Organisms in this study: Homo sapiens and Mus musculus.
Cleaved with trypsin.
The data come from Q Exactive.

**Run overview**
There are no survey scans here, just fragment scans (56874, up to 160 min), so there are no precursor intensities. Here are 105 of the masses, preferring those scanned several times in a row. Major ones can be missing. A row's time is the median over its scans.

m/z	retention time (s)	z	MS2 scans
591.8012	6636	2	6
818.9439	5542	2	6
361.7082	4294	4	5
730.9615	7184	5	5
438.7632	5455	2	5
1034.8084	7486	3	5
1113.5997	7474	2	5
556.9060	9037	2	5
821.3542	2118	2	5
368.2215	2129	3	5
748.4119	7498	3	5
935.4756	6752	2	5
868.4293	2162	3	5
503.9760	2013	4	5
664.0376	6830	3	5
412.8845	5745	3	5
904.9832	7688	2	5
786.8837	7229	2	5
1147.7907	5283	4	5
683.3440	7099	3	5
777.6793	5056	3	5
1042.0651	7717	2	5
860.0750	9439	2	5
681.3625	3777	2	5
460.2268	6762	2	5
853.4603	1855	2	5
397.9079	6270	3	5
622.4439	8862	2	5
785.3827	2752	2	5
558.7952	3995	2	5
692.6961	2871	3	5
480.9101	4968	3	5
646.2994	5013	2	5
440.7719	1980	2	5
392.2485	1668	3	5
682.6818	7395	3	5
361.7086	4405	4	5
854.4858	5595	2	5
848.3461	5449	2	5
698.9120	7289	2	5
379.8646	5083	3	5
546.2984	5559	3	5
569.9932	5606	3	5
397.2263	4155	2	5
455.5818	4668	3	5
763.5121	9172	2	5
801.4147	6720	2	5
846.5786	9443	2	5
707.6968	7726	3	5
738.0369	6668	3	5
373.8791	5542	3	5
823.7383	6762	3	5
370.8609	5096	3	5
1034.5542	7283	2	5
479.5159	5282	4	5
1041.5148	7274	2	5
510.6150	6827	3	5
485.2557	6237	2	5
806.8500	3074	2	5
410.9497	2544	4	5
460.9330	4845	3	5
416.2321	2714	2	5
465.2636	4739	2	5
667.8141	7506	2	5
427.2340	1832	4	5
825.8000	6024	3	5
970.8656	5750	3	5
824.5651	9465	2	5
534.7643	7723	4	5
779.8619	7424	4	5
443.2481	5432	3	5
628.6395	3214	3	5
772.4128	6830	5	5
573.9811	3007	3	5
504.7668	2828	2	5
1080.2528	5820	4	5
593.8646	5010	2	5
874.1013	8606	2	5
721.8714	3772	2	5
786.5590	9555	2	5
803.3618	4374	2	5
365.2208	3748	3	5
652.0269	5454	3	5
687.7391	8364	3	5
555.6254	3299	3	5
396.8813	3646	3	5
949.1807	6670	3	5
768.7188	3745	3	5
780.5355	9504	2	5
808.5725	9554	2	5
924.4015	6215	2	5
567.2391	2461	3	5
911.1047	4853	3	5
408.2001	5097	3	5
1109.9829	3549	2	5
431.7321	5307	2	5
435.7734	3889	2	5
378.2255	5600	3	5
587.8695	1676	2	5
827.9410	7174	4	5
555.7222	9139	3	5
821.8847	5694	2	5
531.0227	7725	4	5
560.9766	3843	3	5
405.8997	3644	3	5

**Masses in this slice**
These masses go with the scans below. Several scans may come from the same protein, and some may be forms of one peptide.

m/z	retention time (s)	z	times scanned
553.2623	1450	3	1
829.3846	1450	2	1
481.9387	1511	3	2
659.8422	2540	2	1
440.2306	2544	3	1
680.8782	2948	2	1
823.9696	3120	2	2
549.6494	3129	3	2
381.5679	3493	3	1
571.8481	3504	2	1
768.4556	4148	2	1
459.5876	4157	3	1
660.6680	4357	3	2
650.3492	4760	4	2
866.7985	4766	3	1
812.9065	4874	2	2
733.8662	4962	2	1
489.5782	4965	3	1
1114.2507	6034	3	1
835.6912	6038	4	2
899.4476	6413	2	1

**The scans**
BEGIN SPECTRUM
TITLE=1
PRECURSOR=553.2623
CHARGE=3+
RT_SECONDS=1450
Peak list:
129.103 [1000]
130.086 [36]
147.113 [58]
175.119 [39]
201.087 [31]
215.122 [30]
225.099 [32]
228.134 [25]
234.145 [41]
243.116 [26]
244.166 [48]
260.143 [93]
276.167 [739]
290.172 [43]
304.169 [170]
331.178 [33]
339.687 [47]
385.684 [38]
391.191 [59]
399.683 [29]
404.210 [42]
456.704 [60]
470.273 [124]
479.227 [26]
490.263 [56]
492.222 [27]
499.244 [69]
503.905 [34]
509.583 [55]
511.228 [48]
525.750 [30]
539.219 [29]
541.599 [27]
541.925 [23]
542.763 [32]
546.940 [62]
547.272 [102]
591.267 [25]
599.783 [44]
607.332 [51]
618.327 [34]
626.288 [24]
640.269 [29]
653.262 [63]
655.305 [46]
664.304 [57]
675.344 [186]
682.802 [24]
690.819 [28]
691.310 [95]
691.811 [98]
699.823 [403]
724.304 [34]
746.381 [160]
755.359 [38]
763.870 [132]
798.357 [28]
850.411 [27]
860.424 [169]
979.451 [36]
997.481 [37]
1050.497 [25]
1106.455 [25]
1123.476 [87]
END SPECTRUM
Peak identities: 175.119: y1, 276.167: y2, 391.191: y3, 490.263: y4, 618.327: y5, 675.344: y6, 746.381: y7, 860.424: y8, 997.481: y9, 499.244: y9++, 542.763: y10++, 599.783: y11++, 664.304: y12++, 699.823: y13++, 763.870: y14++, 509.583: y14+++, 260.143: b2, 331.178: b3, 798.357: b7, 399.683: b7++, 456.704: b8++, 492.222: b9++, 691.811: b13++, 591.267: y11-NH3++, 655.305: y12-H2O++, 690.819: y13-H2O++, 691.310: y13-NH3++, 755.359: y14-NH3++, 243.116: b2-NH3, 682.802: b13-H2O++, 201.087: int. AE, 225.099: int. SH, 228.134: int. QV
Matches: {"MKAENSHNAGQVDTR": 0.99}
From: Ankyrin repeat and KH domain-containing protein 1 (ANKHD1, Q8IWZ3)
Apparently also in the isolation window: RVVDHAEENKMNSK (3+, m/z 552.94): 147.113: y1, 234.145: y2, 470.273: b4, 479.227: y4, 607.332: b5, 850.411: y7, 979.451: y8, 1050.497: b9

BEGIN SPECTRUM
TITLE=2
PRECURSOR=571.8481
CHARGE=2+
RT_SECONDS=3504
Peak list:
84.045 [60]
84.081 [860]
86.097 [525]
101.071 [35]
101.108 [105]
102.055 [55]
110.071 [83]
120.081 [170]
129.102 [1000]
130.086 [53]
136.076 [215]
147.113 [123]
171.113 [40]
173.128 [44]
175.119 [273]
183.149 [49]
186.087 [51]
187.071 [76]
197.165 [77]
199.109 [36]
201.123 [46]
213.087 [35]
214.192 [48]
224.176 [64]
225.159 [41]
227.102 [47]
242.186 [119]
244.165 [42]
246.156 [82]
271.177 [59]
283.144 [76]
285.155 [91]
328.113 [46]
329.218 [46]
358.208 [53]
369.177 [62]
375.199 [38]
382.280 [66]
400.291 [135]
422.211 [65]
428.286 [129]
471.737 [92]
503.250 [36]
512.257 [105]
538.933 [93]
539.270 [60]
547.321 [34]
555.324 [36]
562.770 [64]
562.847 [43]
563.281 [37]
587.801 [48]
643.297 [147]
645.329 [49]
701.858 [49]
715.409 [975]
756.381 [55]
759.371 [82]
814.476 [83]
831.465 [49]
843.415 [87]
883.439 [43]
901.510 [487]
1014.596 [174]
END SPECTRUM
Peak identities: 175.119: y1, 547.321: y5, 715.409: y7, 358.208: y7++, 814.476: y8, 901.510: y9, 1014.596: y10, 242.186: b2, 329.218: b3, 428.286: b4, 224.176: b2-H2O, 225.159: b2-NH3, 101.108: a1, 214.192: a2, 400.291: a4, 562.847: prec-H2O++, 84.081: Imm-K-NH3, 86.097: Imm-L/I
Matches: {"KLSVPASVVSR": 0.99}
From: Ankyrin repeat and KH domain-containing protein 1 (ANKHD1, Q8IWZ3)
Apparently also in the isolation window: EGLSIMHEAR (2+, m/z 571.78): 187.071: b2, 246.156: y2, 375.199: y3, 512.257: y4, 643.297: y5, 756.381: y6, 843.415: y7

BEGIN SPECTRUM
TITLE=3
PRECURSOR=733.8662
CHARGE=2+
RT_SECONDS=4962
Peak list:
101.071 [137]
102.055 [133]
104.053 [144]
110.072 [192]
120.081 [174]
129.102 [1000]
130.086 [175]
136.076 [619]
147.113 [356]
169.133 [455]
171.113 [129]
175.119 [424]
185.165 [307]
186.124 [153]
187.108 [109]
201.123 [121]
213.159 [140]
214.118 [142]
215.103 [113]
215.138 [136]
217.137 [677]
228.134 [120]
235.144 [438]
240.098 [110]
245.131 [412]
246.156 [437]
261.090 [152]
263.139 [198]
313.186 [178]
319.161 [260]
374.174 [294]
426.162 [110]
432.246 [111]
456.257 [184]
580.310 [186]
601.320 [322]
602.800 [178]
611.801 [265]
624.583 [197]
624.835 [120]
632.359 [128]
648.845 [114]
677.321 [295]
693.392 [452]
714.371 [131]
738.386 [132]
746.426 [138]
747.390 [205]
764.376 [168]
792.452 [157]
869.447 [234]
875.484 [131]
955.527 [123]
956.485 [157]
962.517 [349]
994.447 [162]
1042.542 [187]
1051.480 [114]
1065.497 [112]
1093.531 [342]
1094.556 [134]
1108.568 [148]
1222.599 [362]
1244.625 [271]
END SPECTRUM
Peak identities: 147.113: y1, 319.161: y3, 432.246: y4, 632.359: y6, 747.390: y7, 875.484: y8, 962.517: y9, 1222.599: y11, 611.801: y11++, 677.321: y12++, 245.131: b2, 374.174: b3, 129.102: y1-H2O, 130.086: y1-NH3, 602.800: y11-H2O++, 217.137: a2, 102.055: Imm-E, 104.053: Imm-M
Matches: {"LMEMSKDSLLGDK": 0.99}
From: DNA replication licensing factor MCM7 (MCM7, P33993)

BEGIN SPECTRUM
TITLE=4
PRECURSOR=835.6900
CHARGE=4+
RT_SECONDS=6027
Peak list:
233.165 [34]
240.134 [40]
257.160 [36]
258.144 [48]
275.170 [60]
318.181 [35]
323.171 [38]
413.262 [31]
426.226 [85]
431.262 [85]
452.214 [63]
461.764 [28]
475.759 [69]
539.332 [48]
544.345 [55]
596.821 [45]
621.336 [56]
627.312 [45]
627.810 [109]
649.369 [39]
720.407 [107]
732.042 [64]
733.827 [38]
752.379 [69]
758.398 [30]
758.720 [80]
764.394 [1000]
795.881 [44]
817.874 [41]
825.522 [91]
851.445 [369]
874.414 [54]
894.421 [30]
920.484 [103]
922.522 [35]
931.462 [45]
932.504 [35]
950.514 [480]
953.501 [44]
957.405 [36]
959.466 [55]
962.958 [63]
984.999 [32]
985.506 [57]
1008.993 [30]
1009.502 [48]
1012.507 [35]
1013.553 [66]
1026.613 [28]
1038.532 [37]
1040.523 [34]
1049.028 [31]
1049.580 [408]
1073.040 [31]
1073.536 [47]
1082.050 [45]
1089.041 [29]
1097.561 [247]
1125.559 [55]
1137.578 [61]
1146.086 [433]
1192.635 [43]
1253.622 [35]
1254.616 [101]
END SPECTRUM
Peak identities: 275.170: y2, 431.262: y4, 544.345: y5, 825.522: y8, 413.262: y8++, 920.484: y17++, 984.999: y18++, 1049.028: y19++, 1097.561: y20++, 732.042: y20+++, 1146.086: y21++, 764.394: y21+++, 649.369: b6, 720.407: b7, 851.445: b8, 426.226: b8++, 950.514: b9, 475.759: b9++, 1049.580: b10, 985.506: b18++, 257.160: y2-H2O, 258.144: y2-NH3, 1040.523: y19-NH3++, 1089.041: y20-NH3++, 1137.578: y21-NH3++, 932.504: b9-H2O, 922.522: a9, 323.171: int. PPQ, 452.214: int. PPQE, 621.336: int. PTHTLA
Matches: {"VPTHTLAMVVPPQEPDRTSQENSPALLGVQK": 0.99}
From: Ankyrin repeat and KH domain-containing protein 1 (ANKHD1, Q8IWZ3)

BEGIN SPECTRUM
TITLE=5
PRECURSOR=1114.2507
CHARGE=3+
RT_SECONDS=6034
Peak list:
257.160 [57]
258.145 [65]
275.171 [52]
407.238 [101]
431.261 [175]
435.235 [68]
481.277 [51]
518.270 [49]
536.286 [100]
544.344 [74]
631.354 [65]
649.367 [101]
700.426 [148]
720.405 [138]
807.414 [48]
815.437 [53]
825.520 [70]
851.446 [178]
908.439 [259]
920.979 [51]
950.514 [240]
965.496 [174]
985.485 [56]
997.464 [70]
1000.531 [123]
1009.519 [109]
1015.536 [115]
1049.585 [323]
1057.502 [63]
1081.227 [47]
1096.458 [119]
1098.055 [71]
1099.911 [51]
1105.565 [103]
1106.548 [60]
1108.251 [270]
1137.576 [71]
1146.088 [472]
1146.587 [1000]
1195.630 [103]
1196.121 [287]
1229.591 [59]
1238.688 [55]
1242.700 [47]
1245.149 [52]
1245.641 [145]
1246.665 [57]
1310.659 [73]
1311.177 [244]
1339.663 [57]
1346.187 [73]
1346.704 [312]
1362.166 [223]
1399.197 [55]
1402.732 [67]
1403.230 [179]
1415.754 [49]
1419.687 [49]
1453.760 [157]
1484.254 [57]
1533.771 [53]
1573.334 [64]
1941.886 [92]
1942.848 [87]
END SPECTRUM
Against scan 4, this peptide measures about 1.00 Da heavier. Recurring here: that scan's b7, b8, b9, b10, y2, y4, y5 and y8. Moved by the same mass, divided by the ion's charge: that scan's y17++ to 920.979, y18++ to 985.485, y20++ to 1098.055, y21++ to 1146.587.
Peak identities: 275.171: y2, 431.261: y4, 544.344: y5, 825.520: y8, 920.979: y17++, 985.485: y18++, 1098.055: y20++, 1146.587: y21++, 1196.121: y22++, 1245.641: y23++, 1311.177: y24++, 1346.704: y25++, 1403.230: y26++, 1453.760: y27++, 1081.227: y30+++, 435.235: b4, 536.286: b5, 649.367: b6, 720.405: b7, 851.446: b8, 950.514: b9, 1049.585: b10, 1399.197: b26++, 1484.254: b28++, 1533.771: b29++, 257.160: y2-H2O, 258.145: y2-NH3, 1137.576: y21-H2O++, 518.270: b5-H2O, 631.354: b6-H2O, 407.238: a4, 1108.251: prec-H2O+++
Matches: {"VPTHTLAMVVPPQEPDRTSQEN(+0.98)SPALLGVQK": 0.80, "VPTHTLAMVVPPQEPDRTSQ(+0.98)ENSPALLGVQK": 0.15}
The fragments leave the site open.
From: Ankyrin repeat and KH domain-containing protein 1 (ANKHD1, Q8IWZ3)

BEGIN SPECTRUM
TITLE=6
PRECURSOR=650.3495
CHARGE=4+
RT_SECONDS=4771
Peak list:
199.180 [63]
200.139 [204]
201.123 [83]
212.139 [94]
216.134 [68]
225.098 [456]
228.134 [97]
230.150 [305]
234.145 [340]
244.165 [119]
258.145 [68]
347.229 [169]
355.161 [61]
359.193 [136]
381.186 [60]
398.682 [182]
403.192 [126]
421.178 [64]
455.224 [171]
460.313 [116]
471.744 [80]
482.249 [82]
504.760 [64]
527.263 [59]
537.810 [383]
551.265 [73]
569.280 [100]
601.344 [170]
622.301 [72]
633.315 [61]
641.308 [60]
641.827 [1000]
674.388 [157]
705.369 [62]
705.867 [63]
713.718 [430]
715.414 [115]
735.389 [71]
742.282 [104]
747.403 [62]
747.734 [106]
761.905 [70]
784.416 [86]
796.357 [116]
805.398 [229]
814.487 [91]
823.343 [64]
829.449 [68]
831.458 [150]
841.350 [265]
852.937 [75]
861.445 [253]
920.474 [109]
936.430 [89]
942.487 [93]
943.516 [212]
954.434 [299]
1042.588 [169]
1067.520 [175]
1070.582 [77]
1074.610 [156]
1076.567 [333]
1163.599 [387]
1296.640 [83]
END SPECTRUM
Peak identities: 674.388: y6, 942.487: y8, 471.744: y8++, 1296.640: y11, 705.369: y12++, 761.905: y13++, 713.718: y19+++, 747.403: y20+++, 230.150: b2, 359.193: b3, 482.249: b9++, 1076.567: b10, 258.145: y2-NH3, 527.263: y9-NH3++, 212.139: b2-H2O, 355.161: int. PEQ, 705.867: y12++ isotope, 747.734: y20+++ isotope
Matches: {"TKETPPTAHLILPEQHMSLAQQK": 0.90}
From: Ankyrin repeat and KH domain-containing protein 1 (ANKHD1, Q8IWZ3)
Apparently also in the isolation window: TKENDAHLVEVNLNNIK (3+, m/z 651.02): 715.414: y6, 796.357: b7, 943.516: y8, 1042.588: y9

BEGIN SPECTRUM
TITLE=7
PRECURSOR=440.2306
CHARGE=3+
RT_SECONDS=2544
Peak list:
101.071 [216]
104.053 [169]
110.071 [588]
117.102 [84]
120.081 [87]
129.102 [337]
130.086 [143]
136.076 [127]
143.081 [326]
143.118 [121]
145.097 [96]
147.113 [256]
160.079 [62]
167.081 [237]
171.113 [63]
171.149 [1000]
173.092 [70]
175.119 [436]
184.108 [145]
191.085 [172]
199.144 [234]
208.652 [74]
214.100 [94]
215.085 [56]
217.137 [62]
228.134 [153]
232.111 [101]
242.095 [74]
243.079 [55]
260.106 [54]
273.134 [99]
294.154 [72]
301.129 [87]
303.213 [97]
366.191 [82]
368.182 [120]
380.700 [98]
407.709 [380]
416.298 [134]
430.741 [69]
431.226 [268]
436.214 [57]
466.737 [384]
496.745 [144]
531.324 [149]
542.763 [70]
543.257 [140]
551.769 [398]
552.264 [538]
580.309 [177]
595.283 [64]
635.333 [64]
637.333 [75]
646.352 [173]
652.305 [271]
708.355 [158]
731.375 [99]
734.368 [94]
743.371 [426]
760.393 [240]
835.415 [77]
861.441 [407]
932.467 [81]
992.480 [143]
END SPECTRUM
Peak identities: 175.119: y1, 303.213: y2, 416.298: y3, 208.652: y3++, 531.324: y4, 646.352: y5, 760.393: y6, 380.700: y6++, 861.441: y7, 431.226: y7++, 992.480: y8, 496.745: y8++, 199.144: b2, 743.371: y6-NH3, 551.769: y9-H2O++, 552.264: y9-NH3++, 171.149: a2, 228.134: int. VQ, 232.111: int. QM-CO, 260.106: int. QM, 101.071: Imm-Q, 104.053: Imm-M
Matches: {"VVQMTNDDIKR": 0.99}
From: Ephrin type-A receptor 2 (EPHA2, P29317)

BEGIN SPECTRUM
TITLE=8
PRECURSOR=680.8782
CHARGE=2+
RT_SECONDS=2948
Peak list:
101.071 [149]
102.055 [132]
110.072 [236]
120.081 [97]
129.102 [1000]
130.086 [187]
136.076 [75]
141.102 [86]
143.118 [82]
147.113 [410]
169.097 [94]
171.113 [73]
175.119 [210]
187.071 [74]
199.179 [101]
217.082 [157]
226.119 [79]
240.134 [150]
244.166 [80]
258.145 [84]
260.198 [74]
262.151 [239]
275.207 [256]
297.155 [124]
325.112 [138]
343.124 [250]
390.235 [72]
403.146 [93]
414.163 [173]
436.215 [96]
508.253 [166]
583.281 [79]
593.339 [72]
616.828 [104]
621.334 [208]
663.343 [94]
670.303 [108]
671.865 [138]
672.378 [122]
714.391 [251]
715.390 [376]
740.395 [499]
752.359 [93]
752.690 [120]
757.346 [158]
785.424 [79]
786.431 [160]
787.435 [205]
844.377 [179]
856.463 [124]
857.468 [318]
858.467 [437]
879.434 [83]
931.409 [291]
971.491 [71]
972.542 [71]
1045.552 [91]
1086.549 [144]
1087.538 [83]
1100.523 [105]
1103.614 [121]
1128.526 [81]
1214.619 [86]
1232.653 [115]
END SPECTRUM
Peak identities: 147.113: y1, 275.207: y2, 390.235: y3, 1103.614: y9, 1232.653: y10, 616.828: y10++, 258.145: b2, 1086.549: b9, 129.102: y1-H2O, 130.086: y1-NH3, 240.134: b2-H2O, 101.071: Imm-Q, 102.055: Imm-E
Matches: {"KEMEQLVLDKK": 0.99}
From: Synapse-associated protein 1 (SYAP1, Q96A49)

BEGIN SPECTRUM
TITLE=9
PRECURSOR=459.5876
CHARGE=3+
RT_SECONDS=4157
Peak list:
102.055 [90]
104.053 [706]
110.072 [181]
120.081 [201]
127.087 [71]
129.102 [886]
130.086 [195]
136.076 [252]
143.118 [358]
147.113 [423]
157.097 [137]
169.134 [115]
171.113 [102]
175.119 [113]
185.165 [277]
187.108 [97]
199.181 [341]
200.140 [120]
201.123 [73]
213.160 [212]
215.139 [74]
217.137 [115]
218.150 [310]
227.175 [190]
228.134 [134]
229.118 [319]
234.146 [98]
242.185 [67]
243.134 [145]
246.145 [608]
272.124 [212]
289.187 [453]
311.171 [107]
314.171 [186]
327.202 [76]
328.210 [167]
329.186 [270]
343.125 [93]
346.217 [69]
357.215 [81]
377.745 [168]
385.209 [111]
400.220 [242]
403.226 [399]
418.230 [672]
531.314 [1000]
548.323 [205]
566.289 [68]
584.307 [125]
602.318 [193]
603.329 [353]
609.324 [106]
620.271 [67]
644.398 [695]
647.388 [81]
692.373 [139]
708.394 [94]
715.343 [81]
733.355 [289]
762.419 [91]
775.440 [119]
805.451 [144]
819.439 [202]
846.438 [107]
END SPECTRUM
Peak identities: 147.113: y1, 218.150: y2, 289.187: y3, 418.230: y4, 531.314: y5, 644.398: y6, 775.440: y7, 242.185: b2, 357.215: b3, 602.318: b6, 733.355: b7, 846.438: b8, 129.102: y1-H2O, 130.086: y1-NH3, 200.140: y2-H2O, 201.123: y2-NH3, 400.220: y4-H2O, 584.307: b6-H2O, 715.343: b7-H2O, 199.181: int. LI-CO, 215.139: int. IE-CO, 227.175: int. LI, 243.134: int. IE, 272.124: int. EAA, 314.171: int. IEA, 385.209: int. IEAA, 102.055: Imm-E, 104.053: Imm-M
Matches: {"LKDGSTMLIEAAK": 0.99}
From: Ankyrin repeat and KH domain-containing protein 1 (ANKHD1, Q8IWZ3) (or a close relative)

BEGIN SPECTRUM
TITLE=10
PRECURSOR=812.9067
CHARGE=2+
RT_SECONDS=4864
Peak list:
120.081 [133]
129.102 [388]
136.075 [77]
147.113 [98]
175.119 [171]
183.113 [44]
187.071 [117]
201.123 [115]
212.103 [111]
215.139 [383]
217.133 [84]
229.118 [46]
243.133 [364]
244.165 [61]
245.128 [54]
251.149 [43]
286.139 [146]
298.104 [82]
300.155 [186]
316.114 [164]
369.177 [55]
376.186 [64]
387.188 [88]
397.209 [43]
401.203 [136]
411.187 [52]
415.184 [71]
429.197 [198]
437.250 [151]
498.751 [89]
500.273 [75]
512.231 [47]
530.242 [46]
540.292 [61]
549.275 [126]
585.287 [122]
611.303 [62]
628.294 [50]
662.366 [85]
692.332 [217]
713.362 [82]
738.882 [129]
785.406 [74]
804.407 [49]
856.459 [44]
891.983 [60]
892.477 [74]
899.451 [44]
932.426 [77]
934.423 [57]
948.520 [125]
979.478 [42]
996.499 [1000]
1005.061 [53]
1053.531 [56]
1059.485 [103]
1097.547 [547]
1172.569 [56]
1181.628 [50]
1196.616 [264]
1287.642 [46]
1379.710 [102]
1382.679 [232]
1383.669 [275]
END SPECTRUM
Peak identities: 147.113: y1, 397.209: y3, 585.287: y5, 785.406: y7, 899.451: y8, 996.499: y9, 498.751: y9++, 1097.547: y10, 549.275: y10++, 1196.616: y11, 1382.679: y13, 243.133: b2, 300.155: b3, 429.197: b4, 129.102: y1-H2O, 979.478: y9-NH3, 411.187: b4-H2O, 611.303: b6-H2O, 215.139: a2, 401.203: a4, 183.113: int. VT-H2O, 187.071: int. EG, 201.123: int. VT, 212.103: int. PN, 229.118: int. EV, 286.139: int. GEV, 298.104: int. EGE-H2O, 316.114: int. EGE, 387.188: int. GEVT, 415.184: int. EGEV, 136.075: Imm-Y
Matches: {"LEGEVTPNSLSTSYK": 0.99}
From: Ankyrin repeat and KH domain-containing protein 1 (ANKHD1, Q8IWZ3)

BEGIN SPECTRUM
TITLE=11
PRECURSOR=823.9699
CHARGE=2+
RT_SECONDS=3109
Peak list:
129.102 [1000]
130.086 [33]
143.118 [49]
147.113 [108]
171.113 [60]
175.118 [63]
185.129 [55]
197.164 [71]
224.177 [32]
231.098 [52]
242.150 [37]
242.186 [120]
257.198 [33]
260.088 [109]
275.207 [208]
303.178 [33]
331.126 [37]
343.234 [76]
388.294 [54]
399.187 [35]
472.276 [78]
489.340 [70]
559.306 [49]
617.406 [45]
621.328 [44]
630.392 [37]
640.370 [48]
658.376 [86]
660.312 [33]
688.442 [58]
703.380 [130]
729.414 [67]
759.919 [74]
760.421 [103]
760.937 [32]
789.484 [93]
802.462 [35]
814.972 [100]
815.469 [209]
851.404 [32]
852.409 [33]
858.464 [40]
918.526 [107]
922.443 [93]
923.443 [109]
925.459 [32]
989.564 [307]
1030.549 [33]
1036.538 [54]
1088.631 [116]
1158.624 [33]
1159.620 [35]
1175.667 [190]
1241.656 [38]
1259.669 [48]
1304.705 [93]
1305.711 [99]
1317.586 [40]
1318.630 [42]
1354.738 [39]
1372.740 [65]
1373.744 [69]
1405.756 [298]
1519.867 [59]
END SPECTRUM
Peak identities: 147.113: y1, 275.207: y2, 388.294: y3, 489.340: y4, 617.406: y5, 688.442: y6, 789.484: y7, 918.526: y8, 989.564: y9, 1088.631: y10, 1175.667: y11, 1304.705: y12, 1405.756: y13, 703.380: y13++, 759.919: y14++, 242.186: b2, 343.234: b3, 472.276: b4, 559.306: b5, 658.376: b6, 729.414: b7, 858.464: b8, 1030.549: b10, 1372.740: b13, 129.102: y1-H2O, 130.086: y1-NH3, 257.198: y2-H2O, 1158.624: y11-NH3, 224.177: b2-H2O, 640.370: b6-H2O, 621.328: b12-H2O++, 1354.738: b13-H2O, 814.972: prec-H2O++, 815.469: prec-NH3++, 143.118: int. VA-CO, 171.113: int. VA, 231.098: int. TE, 760.421: y14++ isotope, 1159.620: y11-NH3 isotope, 1305.711: y12 isotope, 1373.744: b13 isotope
Matches: {"KITESVAETAQTIKK": 0.99}
From: Synapse-associated protein 1 (SYAP1, Q96A49)

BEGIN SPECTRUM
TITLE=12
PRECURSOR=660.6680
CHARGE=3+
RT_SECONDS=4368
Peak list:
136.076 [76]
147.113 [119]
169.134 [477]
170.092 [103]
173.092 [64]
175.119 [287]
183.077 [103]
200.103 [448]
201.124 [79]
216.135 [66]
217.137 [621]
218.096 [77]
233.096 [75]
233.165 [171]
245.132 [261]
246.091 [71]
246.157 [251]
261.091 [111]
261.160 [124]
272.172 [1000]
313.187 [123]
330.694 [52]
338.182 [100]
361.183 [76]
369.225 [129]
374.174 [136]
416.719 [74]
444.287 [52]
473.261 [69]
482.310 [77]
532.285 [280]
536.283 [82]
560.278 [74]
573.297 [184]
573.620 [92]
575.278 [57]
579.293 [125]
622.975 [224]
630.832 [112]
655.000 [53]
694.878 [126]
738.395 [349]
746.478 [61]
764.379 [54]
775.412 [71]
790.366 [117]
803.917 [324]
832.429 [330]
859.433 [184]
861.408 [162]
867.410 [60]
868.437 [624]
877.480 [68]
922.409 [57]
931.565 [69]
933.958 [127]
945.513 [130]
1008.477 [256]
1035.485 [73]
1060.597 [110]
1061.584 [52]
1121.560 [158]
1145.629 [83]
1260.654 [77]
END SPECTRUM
Against scan 3, this peptide measures about 513.26 Da heavier. Shared peaks include scan 3's b2 and b3. Shifted by that mass, divided by the ion's charge: scan 3's y3 to 832.429 (y8 here), y4 to 945.513 (y9 here), y6 to 1145.629 (y11 here), y7 to 1260.654 (y12 here), y11++ to 868.437 (y16++ here).
Peak identities: 175.119: y1, 246.157: y2, 532.285: y5, 330.694: y6++, 775.412: y7, 832.429: y8, 416.719: y8++, 945.513: y9, 473.261: y9++, 1145.629: y11, 1260.654: y12, 630.832: y12++, 694.878: y13++, 738.395: y14++, 803.917: y15++, 536.283: y15+++, 868.437: y16++, 579.293: y16+++, 933.958: y17++, 622.975: y17+++, 245.132: b2, 374.174: b3, 922.409: b8, 1035.485: b9, 859.433: y16-H2O++, 217.137: a2, 655.000: prec-NH3+++, 173.092: int. TA, 201.124: int. SL, 216.135: int. SK, 233.096: int. ME-CO, 261.091: int. ME
Matches: {"LMEMSKDSLLGDKGQTAR": 0.99}
From: DNA replication licensing factor MCM7 (MCM7, P33993)

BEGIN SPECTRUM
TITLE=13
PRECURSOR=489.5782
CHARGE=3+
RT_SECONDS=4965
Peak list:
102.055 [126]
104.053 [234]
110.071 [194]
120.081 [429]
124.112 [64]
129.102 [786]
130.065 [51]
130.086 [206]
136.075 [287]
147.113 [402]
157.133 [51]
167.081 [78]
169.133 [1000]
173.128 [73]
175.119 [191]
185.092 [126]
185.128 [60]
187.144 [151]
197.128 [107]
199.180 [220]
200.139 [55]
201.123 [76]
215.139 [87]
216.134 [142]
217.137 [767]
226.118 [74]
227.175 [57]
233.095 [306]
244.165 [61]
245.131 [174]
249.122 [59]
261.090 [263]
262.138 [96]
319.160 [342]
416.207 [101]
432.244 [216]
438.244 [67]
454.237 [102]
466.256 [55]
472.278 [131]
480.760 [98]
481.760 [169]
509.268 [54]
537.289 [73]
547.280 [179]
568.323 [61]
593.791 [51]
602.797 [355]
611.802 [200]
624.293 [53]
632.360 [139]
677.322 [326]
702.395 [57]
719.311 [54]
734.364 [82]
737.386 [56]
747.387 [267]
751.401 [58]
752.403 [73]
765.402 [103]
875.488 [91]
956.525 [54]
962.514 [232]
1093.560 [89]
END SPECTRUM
The same neutral mass as scan 3, in a different charge state and at about the same time. The peaks in common include that scan's y3, y4, y6, y7, y8, y9, y11++ and y12++.
Peak identities: 147.113: y1, 262.138: y2, 319.160: y3, 432.244: y4, 632.360: y6, 747.387: y7, 875.488: y8, 438.244: y8++, 962.514: y9, 481.760: y9++, 1093.560: y10, 547.280: y10++, 611.802: y11++, 677.322: y12++, 245.131: b2, 129.102: y1-H2O, 130.086: y1-NH3, 602.797: y11-H2O++, 217.137: a2, 173.128: int. SL-CO, 199.180: int. LL-CO, 201.123: int. SL, 216.134: int. SK, 227.175: int. LL, 233.095: int. ME-CO, 261.090: int. ME, 102.055: Imm-E, 104.053: Imm-M
Matches: {"LMEMSKDSLLGDK": 0.99}
From: DNA replication licensing factor MCM7 (MCM7, P33993)

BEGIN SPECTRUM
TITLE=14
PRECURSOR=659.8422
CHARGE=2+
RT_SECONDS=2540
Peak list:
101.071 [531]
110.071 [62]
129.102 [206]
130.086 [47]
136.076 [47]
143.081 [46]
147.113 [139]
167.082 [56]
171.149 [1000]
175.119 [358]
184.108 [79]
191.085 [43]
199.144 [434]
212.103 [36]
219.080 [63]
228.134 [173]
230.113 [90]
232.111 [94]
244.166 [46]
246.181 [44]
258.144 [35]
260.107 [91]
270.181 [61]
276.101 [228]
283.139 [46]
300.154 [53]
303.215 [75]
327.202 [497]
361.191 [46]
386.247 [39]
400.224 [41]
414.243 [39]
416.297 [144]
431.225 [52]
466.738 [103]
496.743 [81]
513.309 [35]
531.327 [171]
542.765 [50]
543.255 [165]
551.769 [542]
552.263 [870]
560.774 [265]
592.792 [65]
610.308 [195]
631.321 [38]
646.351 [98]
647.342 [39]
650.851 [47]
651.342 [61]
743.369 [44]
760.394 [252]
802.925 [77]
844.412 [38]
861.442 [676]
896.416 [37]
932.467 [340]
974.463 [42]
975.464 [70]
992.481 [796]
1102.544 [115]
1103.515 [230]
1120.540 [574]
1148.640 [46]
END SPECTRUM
Same neutral mass as scan 7, in a different charge state and at about the same time. The peaks in common include that scan's y3, y4, y5, y6, y7, y7++, y8 and y8++.
Peak identities: 175.119: y1, 303.215: y2, 416.297: y3, 531.327: y4, 646.351: y5, 760.394: y6, 861.442: y7, 431.225: y7++, 992.481: y8, 496.743: y8++, 1120.540: y9, 560.774: y9++, 610.308: y10++, 199.144: b2, 327.202: b3, 513.309: y4-H2O, 743.369: y6-NH3, 844.412: y7-NH3, 974.463: y8-H2O, 975.464: y8-NH3, 1103.515: y9-NH3, 551.769: y9-H2O++, 552.263: y9-NH3++, 171.149: a2, 228.134: int. VQ, 232.111: int. QM-CO, 260.107: int. QM, 101.071: Imm-Q
Matches: {"VVQMTNDDIKR": 0.99}
From: Ephrin type-A receptor 2 (EPHA2, P29317)

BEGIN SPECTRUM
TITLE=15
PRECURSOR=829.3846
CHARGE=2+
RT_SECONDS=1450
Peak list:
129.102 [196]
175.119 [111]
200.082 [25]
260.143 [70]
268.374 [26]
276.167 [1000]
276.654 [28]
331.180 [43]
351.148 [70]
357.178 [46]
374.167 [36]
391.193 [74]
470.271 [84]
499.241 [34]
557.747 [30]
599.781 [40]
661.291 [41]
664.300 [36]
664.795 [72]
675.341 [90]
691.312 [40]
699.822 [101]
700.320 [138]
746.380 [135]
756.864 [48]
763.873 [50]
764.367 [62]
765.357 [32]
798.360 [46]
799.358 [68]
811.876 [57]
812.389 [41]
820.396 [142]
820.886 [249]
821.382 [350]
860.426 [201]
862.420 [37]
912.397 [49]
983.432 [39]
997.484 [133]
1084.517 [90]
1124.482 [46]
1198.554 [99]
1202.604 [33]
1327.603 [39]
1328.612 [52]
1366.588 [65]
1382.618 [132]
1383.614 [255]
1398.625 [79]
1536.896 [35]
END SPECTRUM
The same neutral mass as scan 1, in a different charge state and at about the same time. The peaks in common include scan 1's y7, y8, y9, y9++, y11++, y12++, y13++ and y14++.
Peak identities: 175.119: y1, 276.167: y2, 391.193: y3, 675.341: y6, 746.380: y7, 860.426: y8, 997.484: y9, 499.241: y9++, 1084.517: y10, 1198.554: y11, 599.781: y11++, 1327.603: y12, 664.300: y12++, 1398.625: y13, 699.822: y13++, 763.873: y14++, 260.143: b2, 331.180: b3, 661.291: b6, 798.360: b7, 912.397: b8, 983.432: b9, 1382.618: b13, 374.167: y3-NH3, 691.312: y13-NH3++, 820.396: prec-H2O++, 820.886: prec-NH3++, 700.320: y13++ isotope, 821.382: prec-NH3++ isotope, 1328.612: y12 isotope
Matches: {"MKAENSHNAGQVDTR": 0.90}
From: Ankyrin repeat and KH domain-containing protein 1 (ANKHD1, Q8IWZ3)

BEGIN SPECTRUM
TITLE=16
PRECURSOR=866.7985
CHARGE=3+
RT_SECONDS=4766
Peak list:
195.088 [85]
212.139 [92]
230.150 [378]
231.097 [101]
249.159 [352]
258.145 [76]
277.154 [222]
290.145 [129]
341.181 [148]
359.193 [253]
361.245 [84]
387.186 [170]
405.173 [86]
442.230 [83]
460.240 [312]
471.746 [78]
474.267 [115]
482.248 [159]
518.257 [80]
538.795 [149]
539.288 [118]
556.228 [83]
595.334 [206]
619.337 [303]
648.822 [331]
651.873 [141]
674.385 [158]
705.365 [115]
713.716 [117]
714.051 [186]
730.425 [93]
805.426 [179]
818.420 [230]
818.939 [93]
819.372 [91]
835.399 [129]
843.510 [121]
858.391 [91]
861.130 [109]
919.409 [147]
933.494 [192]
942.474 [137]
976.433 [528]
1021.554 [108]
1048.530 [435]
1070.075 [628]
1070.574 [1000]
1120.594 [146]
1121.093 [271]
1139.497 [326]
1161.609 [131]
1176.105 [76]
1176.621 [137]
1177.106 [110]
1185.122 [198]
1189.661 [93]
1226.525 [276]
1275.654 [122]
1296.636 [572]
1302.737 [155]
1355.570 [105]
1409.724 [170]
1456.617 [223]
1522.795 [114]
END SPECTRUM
Same neutral mass as scan 6, in a different charge state and at about the same time. The peaks in common include that scan's b2, b3, b9++, y6, y8, y8++, y11 and y12++.
Peak identities: 474.267: y4, 674.385: y6, 805.426: y7, 942.474: y8, 471.746: y8++, 1296.636: y11, 648.822: y11++, 1409.724: y12, 705.365: y12++, 1522.795: y13, 1021.554: y18++, 1070.075: y19++, 1120.594: y20++, 1185.122: y21++, 230.150: b2, 359.193: b3, 460.240: b4, 482.248: b9++, 538.795: b10++, 1189.661: b11, 595.334: b11++, 1302.737: b12, 651.873: b12++, 258.145: y2-NH3, 1176.105: y21-H2O++, 1176.621: y21-NH3++, 212.139: b2-H2O, 341.181: b3-H2O, 442.230: b4-H2O, 539.288: b5-H2O, 861.130: prec-NH3+++, 231.097: int. ET, 1070.574: y19++ isotope, 1121.093: y20++ isotope
Matches: {"TKETPPTAHLILPEQHMSLAQQK": 0.99}
From: Ankyrin repeat and KH domain-containing protein 1 (ANKHD1, Q8IWZ3)

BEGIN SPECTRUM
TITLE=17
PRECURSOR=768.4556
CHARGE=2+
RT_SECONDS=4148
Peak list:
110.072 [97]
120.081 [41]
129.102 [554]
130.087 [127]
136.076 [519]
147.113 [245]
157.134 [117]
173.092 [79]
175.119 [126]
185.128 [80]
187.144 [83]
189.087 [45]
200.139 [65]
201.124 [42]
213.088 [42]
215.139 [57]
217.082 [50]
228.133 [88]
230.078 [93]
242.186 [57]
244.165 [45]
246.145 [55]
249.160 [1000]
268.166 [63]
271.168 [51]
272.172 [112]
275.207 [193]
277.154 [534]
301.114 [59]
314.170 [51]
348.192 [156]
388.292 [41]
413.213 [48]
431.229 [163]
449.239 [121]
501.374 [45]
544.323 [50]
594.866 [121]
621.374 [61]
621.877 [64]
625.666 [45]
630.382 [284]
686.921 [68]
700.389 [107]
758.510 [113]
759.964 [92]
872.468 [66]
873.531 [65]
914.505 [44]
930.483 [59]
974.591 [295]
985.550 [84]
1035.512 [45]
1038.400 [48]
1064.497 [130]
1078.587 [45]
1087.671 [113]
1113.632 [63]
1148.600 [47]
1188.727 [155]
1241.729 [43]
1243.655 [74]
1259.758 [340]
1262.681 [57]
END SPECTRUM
Peak identities: 147.113: y1, 275.207: y2, 388.292: y3, 501.374: y4, 758.510: y6, 873.531: y7, 974.591: y8, 1087.671: y9, 1188.727: y10, 594.866: y10++, 1259.758: y11, 630.382: y11++, 686.921: y12++, 277.154: b2, 348.192: b3, 449.239: b4, 129.102: y1-H2O, 130.087: y1-NH3, 621.374: y11-H2O++, 431.229: b4-H2O, 249.160: a2, 157.134: int. IA-CO, 173.092: int. AT, 185.128: int. IA, 187.144: int. TI-CO, 189.087: int. TD-CO, 215.139: int. TI, 217.082: int. TD, 242.186: int. LK, 136.076: Imm-Y, 621.877: y11-H2O++ isotope
Matches: {"YIATITDKELLKK": 0.99}
From: Ankyrin repeat and KH domain-containing protein 1 (ANKHD1, Q8IWZ3)

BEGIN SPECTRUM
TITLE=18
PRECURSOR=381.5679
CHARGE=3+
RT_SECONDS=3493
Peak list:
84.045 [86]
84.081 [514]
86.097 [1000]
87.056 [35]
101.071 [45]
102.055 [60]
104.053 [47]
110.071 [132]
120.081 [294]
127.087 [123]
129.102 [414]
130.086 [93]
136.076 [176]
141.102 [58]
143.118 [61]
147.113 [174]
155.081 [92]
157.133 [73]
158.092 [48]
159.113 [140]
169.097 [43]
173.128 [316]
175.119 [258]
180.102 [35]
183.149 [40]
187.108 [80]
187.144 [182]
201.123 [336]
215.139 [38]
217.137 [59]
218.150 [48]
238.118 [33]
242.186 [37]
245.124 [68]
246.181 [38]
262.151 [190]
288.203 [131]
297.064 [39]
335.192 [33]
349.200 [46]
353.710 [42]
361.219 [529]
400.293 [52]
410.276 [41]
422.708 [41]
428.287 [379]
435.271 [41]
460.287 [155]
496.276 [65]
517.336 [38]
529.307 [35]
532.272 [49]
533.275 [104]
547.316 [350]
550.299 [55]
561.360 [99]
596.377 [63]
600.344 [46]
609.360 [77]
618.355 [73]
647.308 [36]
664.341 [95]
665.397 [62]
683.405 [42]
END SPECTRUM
Same neutral mass as scan 2, at another charge and at about the same time. The peaks in common include scan 2's b2, b4, y1 and y5.
Peak identities: 175.119: y1, 262.151: y2, 361.219: y3, 460.287: y4, 547.316: y5, 618.355: y6, 242.186: b2, 428.287: b4, 596.377: b6, 683.405: b7, 158.092: y1-NH3, 245.124: y2-NH3, 529.307: y5-H2O, 600.344: y6-H2O, 349.200: y7-H2O++, 410.276: b4-H2O, 665.397: b7-H2O, 400.293: a4, 141.102: int. PA-CO, 159.113: int. SV-CO, 169.097: int. PA, 173.128: int. LS-CO, 187.108: int. SV, 201.123: int. LS, 84.081: Imm-K-NH3, 86.097: Imm-L/I
Matches: {"KLSVPASVVSR": 0.99}
From: Ankyrin repeat and KH domain-containing protein 1 (ANKHD1, Q8IWZ3)

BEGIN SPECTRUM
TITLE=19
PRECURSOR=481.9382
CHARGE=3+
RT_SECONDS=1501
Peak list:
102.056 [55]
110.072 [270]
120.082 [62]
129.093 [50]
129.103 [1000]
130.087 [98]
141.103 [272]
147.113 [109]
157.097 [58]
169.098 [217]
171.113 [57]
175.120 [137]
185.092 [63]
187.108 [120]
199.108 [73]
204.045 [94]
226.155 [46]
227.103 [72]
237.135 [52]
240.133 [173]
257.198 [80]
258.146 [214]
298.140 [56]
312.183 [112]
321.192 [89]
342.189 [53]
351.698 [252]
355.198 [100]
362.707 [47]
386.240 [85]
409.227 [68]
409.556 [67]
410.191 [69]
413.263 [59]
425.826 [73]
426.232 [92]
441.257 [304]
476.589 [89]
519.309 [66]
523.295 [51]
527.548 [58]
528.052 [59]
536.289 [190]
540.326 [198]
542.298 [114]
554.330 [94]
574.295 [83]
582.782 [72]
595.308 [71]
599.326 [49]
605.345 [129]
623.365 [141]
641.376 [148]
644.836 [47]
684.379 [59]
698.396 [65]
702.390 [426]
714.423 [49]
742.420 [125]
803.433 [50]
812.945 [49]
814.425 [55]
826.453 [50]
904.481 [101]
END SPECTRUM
Peak identities: 147.113: y1, 605.345: y5, 702.390: y6, 351.698: y6++, 803.433: y7, 904.481: y8, 342.189: b3, 441.257: b4, 540.326: b5, 641.376: b6, 321.192: b6++, 742.420: b7, 129.103: y1-H2O, 130.087: y1-NH3, 684.379: y6-H2O, 523.295: b5-NH3, 623.365: b6-H2O, 312.183: b6-H2O++, 362.707: b7-H2O++, 413.263: a4, 714.423: a7
Matches: {"RANVVTTPSTNRK": 0.99}
From: Ankyrin repeat and KH domain-containing protein 1 (ANKHD1, Q8IWZ3)

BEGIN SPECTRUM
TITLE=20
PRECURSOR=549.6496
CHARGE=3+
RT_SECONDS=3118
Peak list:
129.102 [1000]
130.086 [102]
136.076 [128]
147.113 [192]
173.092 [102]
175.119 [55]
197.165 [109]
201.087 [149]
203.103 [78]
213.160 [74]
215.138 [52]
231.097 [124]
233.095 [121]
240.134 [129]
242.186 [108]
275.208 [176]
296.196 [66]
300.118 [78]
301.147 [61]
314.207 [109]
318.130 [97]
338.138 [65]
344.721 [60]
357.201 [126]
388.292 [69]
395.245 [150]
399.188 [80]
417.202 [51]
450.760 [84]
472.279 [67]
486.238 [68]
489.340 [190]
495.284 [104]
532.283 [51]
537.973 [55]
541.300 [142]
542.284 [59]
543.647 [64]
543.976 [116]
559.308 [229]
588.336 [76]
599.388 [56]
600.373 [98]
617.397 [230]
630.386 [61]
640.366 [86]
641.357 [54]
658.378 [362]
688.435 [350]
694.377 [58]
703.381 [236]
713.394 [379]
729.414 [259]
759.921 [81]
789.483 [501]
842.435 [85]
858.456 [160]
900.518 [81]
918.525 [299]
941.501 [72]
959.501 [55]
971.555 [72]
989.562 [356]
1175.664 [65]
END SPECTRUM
The same neutral mass as scan 11, in a different charge state and at about the same time. The peaks in common include that scan's y5, y6, y7, y8, y9, y11, y13++ and y14++.
Peak identities: 147.113: y1, 275.208: y2, 388.292: y3, 489.340: y4, 617.397: y5, 688.435: y6, 344.721: y6++, 789.483: y7, 395.245: y7++, 918.525: y8, 989.562: y9, 495.284: y9++, 1175.664: y11, 588.336: y11++, 703.381: y13++, 759.921: y14++, 242.186: b2, 472.279: b4, 559.308: b5, 658.378: b6, 729.414: b7, 858.456: b8, 959.501: b9, 129.102: y1-H2O, 130.086: y1-NH3, 599.388: y5-H2O, 600.373: y5-NH3, 900.518: y8-H2O, 450.760: y8-H2O++, 971.555: y9-H2O, 694.377: y13-H2O++, 541.300: b5-H2O, 542.284: b5-NH3, 640.366: b6-H2O, 641.357: b6-NH3, 941.501: b9-H2O, 630.386: a6, 543.647: prec-H2O+++, 543.976: prec-NH3+++, 173.092: int. TA, 201.087: int. AE, 203.103: int. TE-CO, 215.138: int. IT, 231.097: int. TE, 300.118: int. TES-H2O, 318.130: int. TES
Matches: {"KITESVAETAQTIKK": 0.99}
From: Synapse-associated protein 1 (SYAP1, Q96A49)

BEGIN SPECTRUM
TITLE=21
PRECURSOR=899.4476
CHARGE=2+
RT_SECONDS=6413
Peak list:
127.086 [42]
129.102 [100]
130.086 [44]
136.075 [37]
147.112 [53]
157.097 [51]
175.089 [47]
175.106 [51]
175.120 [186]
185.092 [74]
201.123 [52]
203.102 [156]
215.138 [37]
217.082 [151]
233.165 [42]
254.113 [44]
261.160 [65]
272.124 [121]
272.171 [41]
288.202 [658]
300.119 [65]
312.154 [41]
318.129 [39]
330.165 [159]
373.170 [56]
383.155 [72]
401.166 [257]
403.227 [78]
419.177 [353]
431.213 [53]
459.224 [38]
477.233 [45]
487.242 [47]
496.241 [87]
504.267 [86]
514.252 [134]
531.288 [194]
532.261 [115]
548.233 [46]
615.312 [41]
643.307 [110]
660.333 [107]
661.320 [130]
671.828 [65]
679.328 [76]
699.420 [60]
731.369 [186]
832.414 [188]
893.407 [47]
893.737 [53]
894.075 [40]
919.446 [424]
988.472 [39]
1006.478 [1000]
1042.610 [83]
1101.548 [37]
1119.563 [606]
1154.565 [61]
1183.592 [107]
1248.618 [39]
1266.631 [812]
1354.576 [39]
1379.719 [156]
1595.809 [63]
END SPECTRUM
Peak identities: 175.120: y1, 288.202: y2, 403.227: y3, 531.288: y5, 660.333: y6, 731.369: y7, 832.414: y8, 919.446: y9, 1006.478: y10, 1119.563: y11, 1266.631: y12, 1379.719: y13, 203.102: b2, 419.177: b4, 532.261: b5, 679.328: b6, 643.307: y6-NH3, 988.472: y10-H2O, 1101.548: y11-H2O, 1248.618: y12-H2O, 185.092: b2-H2O, 272.124: b3-H2O, 401.166: b4-H2O, 514.252: b5-H2O, 661.320: b6-H2O, 175.106: a2, 504.267: a5, 201.123: int. LS, 217.082: int. SE, 233.165: int. IF-CO, 261.160: int. IF, 300.119: int. TSE-H2O, 312.154: int. SEI-H2O, 318.129: int. TSE, 330.165: int. SEI, 431.213: int. TSEI, 477.233: int. SEIF
Matches: {"TTSEIFLSSTAEGADLR": 0.99}
From: Ankyrin repeat and KH domain-containing protein 1 (ANKHD1, Q8IWZ3)

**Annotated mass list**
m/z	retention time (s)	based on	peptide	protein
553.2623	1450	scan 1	MKAENSHNAGQVDTR	ANKHD1
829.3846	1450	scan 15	MKAENSHNAGQVDTR	ANKHD1
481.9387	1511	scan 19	RANVVTTPSTNRK	ANKHD1
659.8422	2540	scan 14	VVQMTNDDIKR	EPHA2
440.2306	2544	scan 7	VVQMTNDDIKR	EPHA2
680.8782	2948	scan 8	KEMEQLVLDKK	SYAP1
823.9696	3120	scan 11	KITESVAETAQTIKK	SYAP1
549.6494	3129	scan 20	KITESVAETAQTIKK	SYAP1
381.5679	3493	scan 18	KLSVPASVVSR	ANKHD1
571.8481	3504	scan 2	KLSVPASVVSR	ANKHD1
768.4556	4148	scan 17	YIATITDKELLKK	ANKHD1
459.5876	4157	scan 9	LKDGSTMLIEAAK	ANKHD1 (or a close relative)
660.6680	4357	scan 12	LMEMSKDSLLGDKGQTAR	MCM7
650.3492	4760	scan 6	TKETPPTAHLILPEQHMSLAQQK	ANKHD1
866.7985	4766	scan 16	TKETPPTAHLILPEQHMSLAQQK	ANKHD1
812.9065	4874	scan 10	LEGEVTPNSLSTSYK	ANKHD1
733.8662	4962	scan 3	LMEMSKDSLLGDK	MCM7
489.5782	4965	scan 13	LMEMSKDSLLGDK	MCM7
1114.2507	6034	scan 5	VPTHTLAMVVPPQEPDRTSQEN(+0.98)SPALLGVQK (site uncertain)	ANKHD1
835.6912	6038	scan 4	VPTHTLAMVVPPQEPDRTSQENSPALLGVQK	ANKHD1
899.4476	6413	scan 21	TTSEIFLSSTAEGADLR	ANKHD1

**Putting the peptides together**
- Scans 1, 2, 4, 5, 6, 9, 10, 15, 16, 17, 18, 19 and 21: 9 peptides of Ankyrin repeat and KH domain-containing protein 1 (ANKHD1, Q8IWZ3). These scans cover residues 120-136, 193-207, 665-677, 718-748, 1393-1405, 1532-1544, 1550-1572, 1648-1662 and 1699-1709 of its 2542 residues. 1 of the peptides could also come from a close relative.
- Scans 3, 12 and 13: 2 peptides of DNA replication licensing factor MCM7 (MCM7, P33993). These scans cover residues 636-653 of its 719 residues.
- Scans 8, 11 and 20: 2 peptides of Synapse-associated protein 1 (SYAP1, Q96A49). These scans cover residues 71-85 and 292-302 of its 352 residues.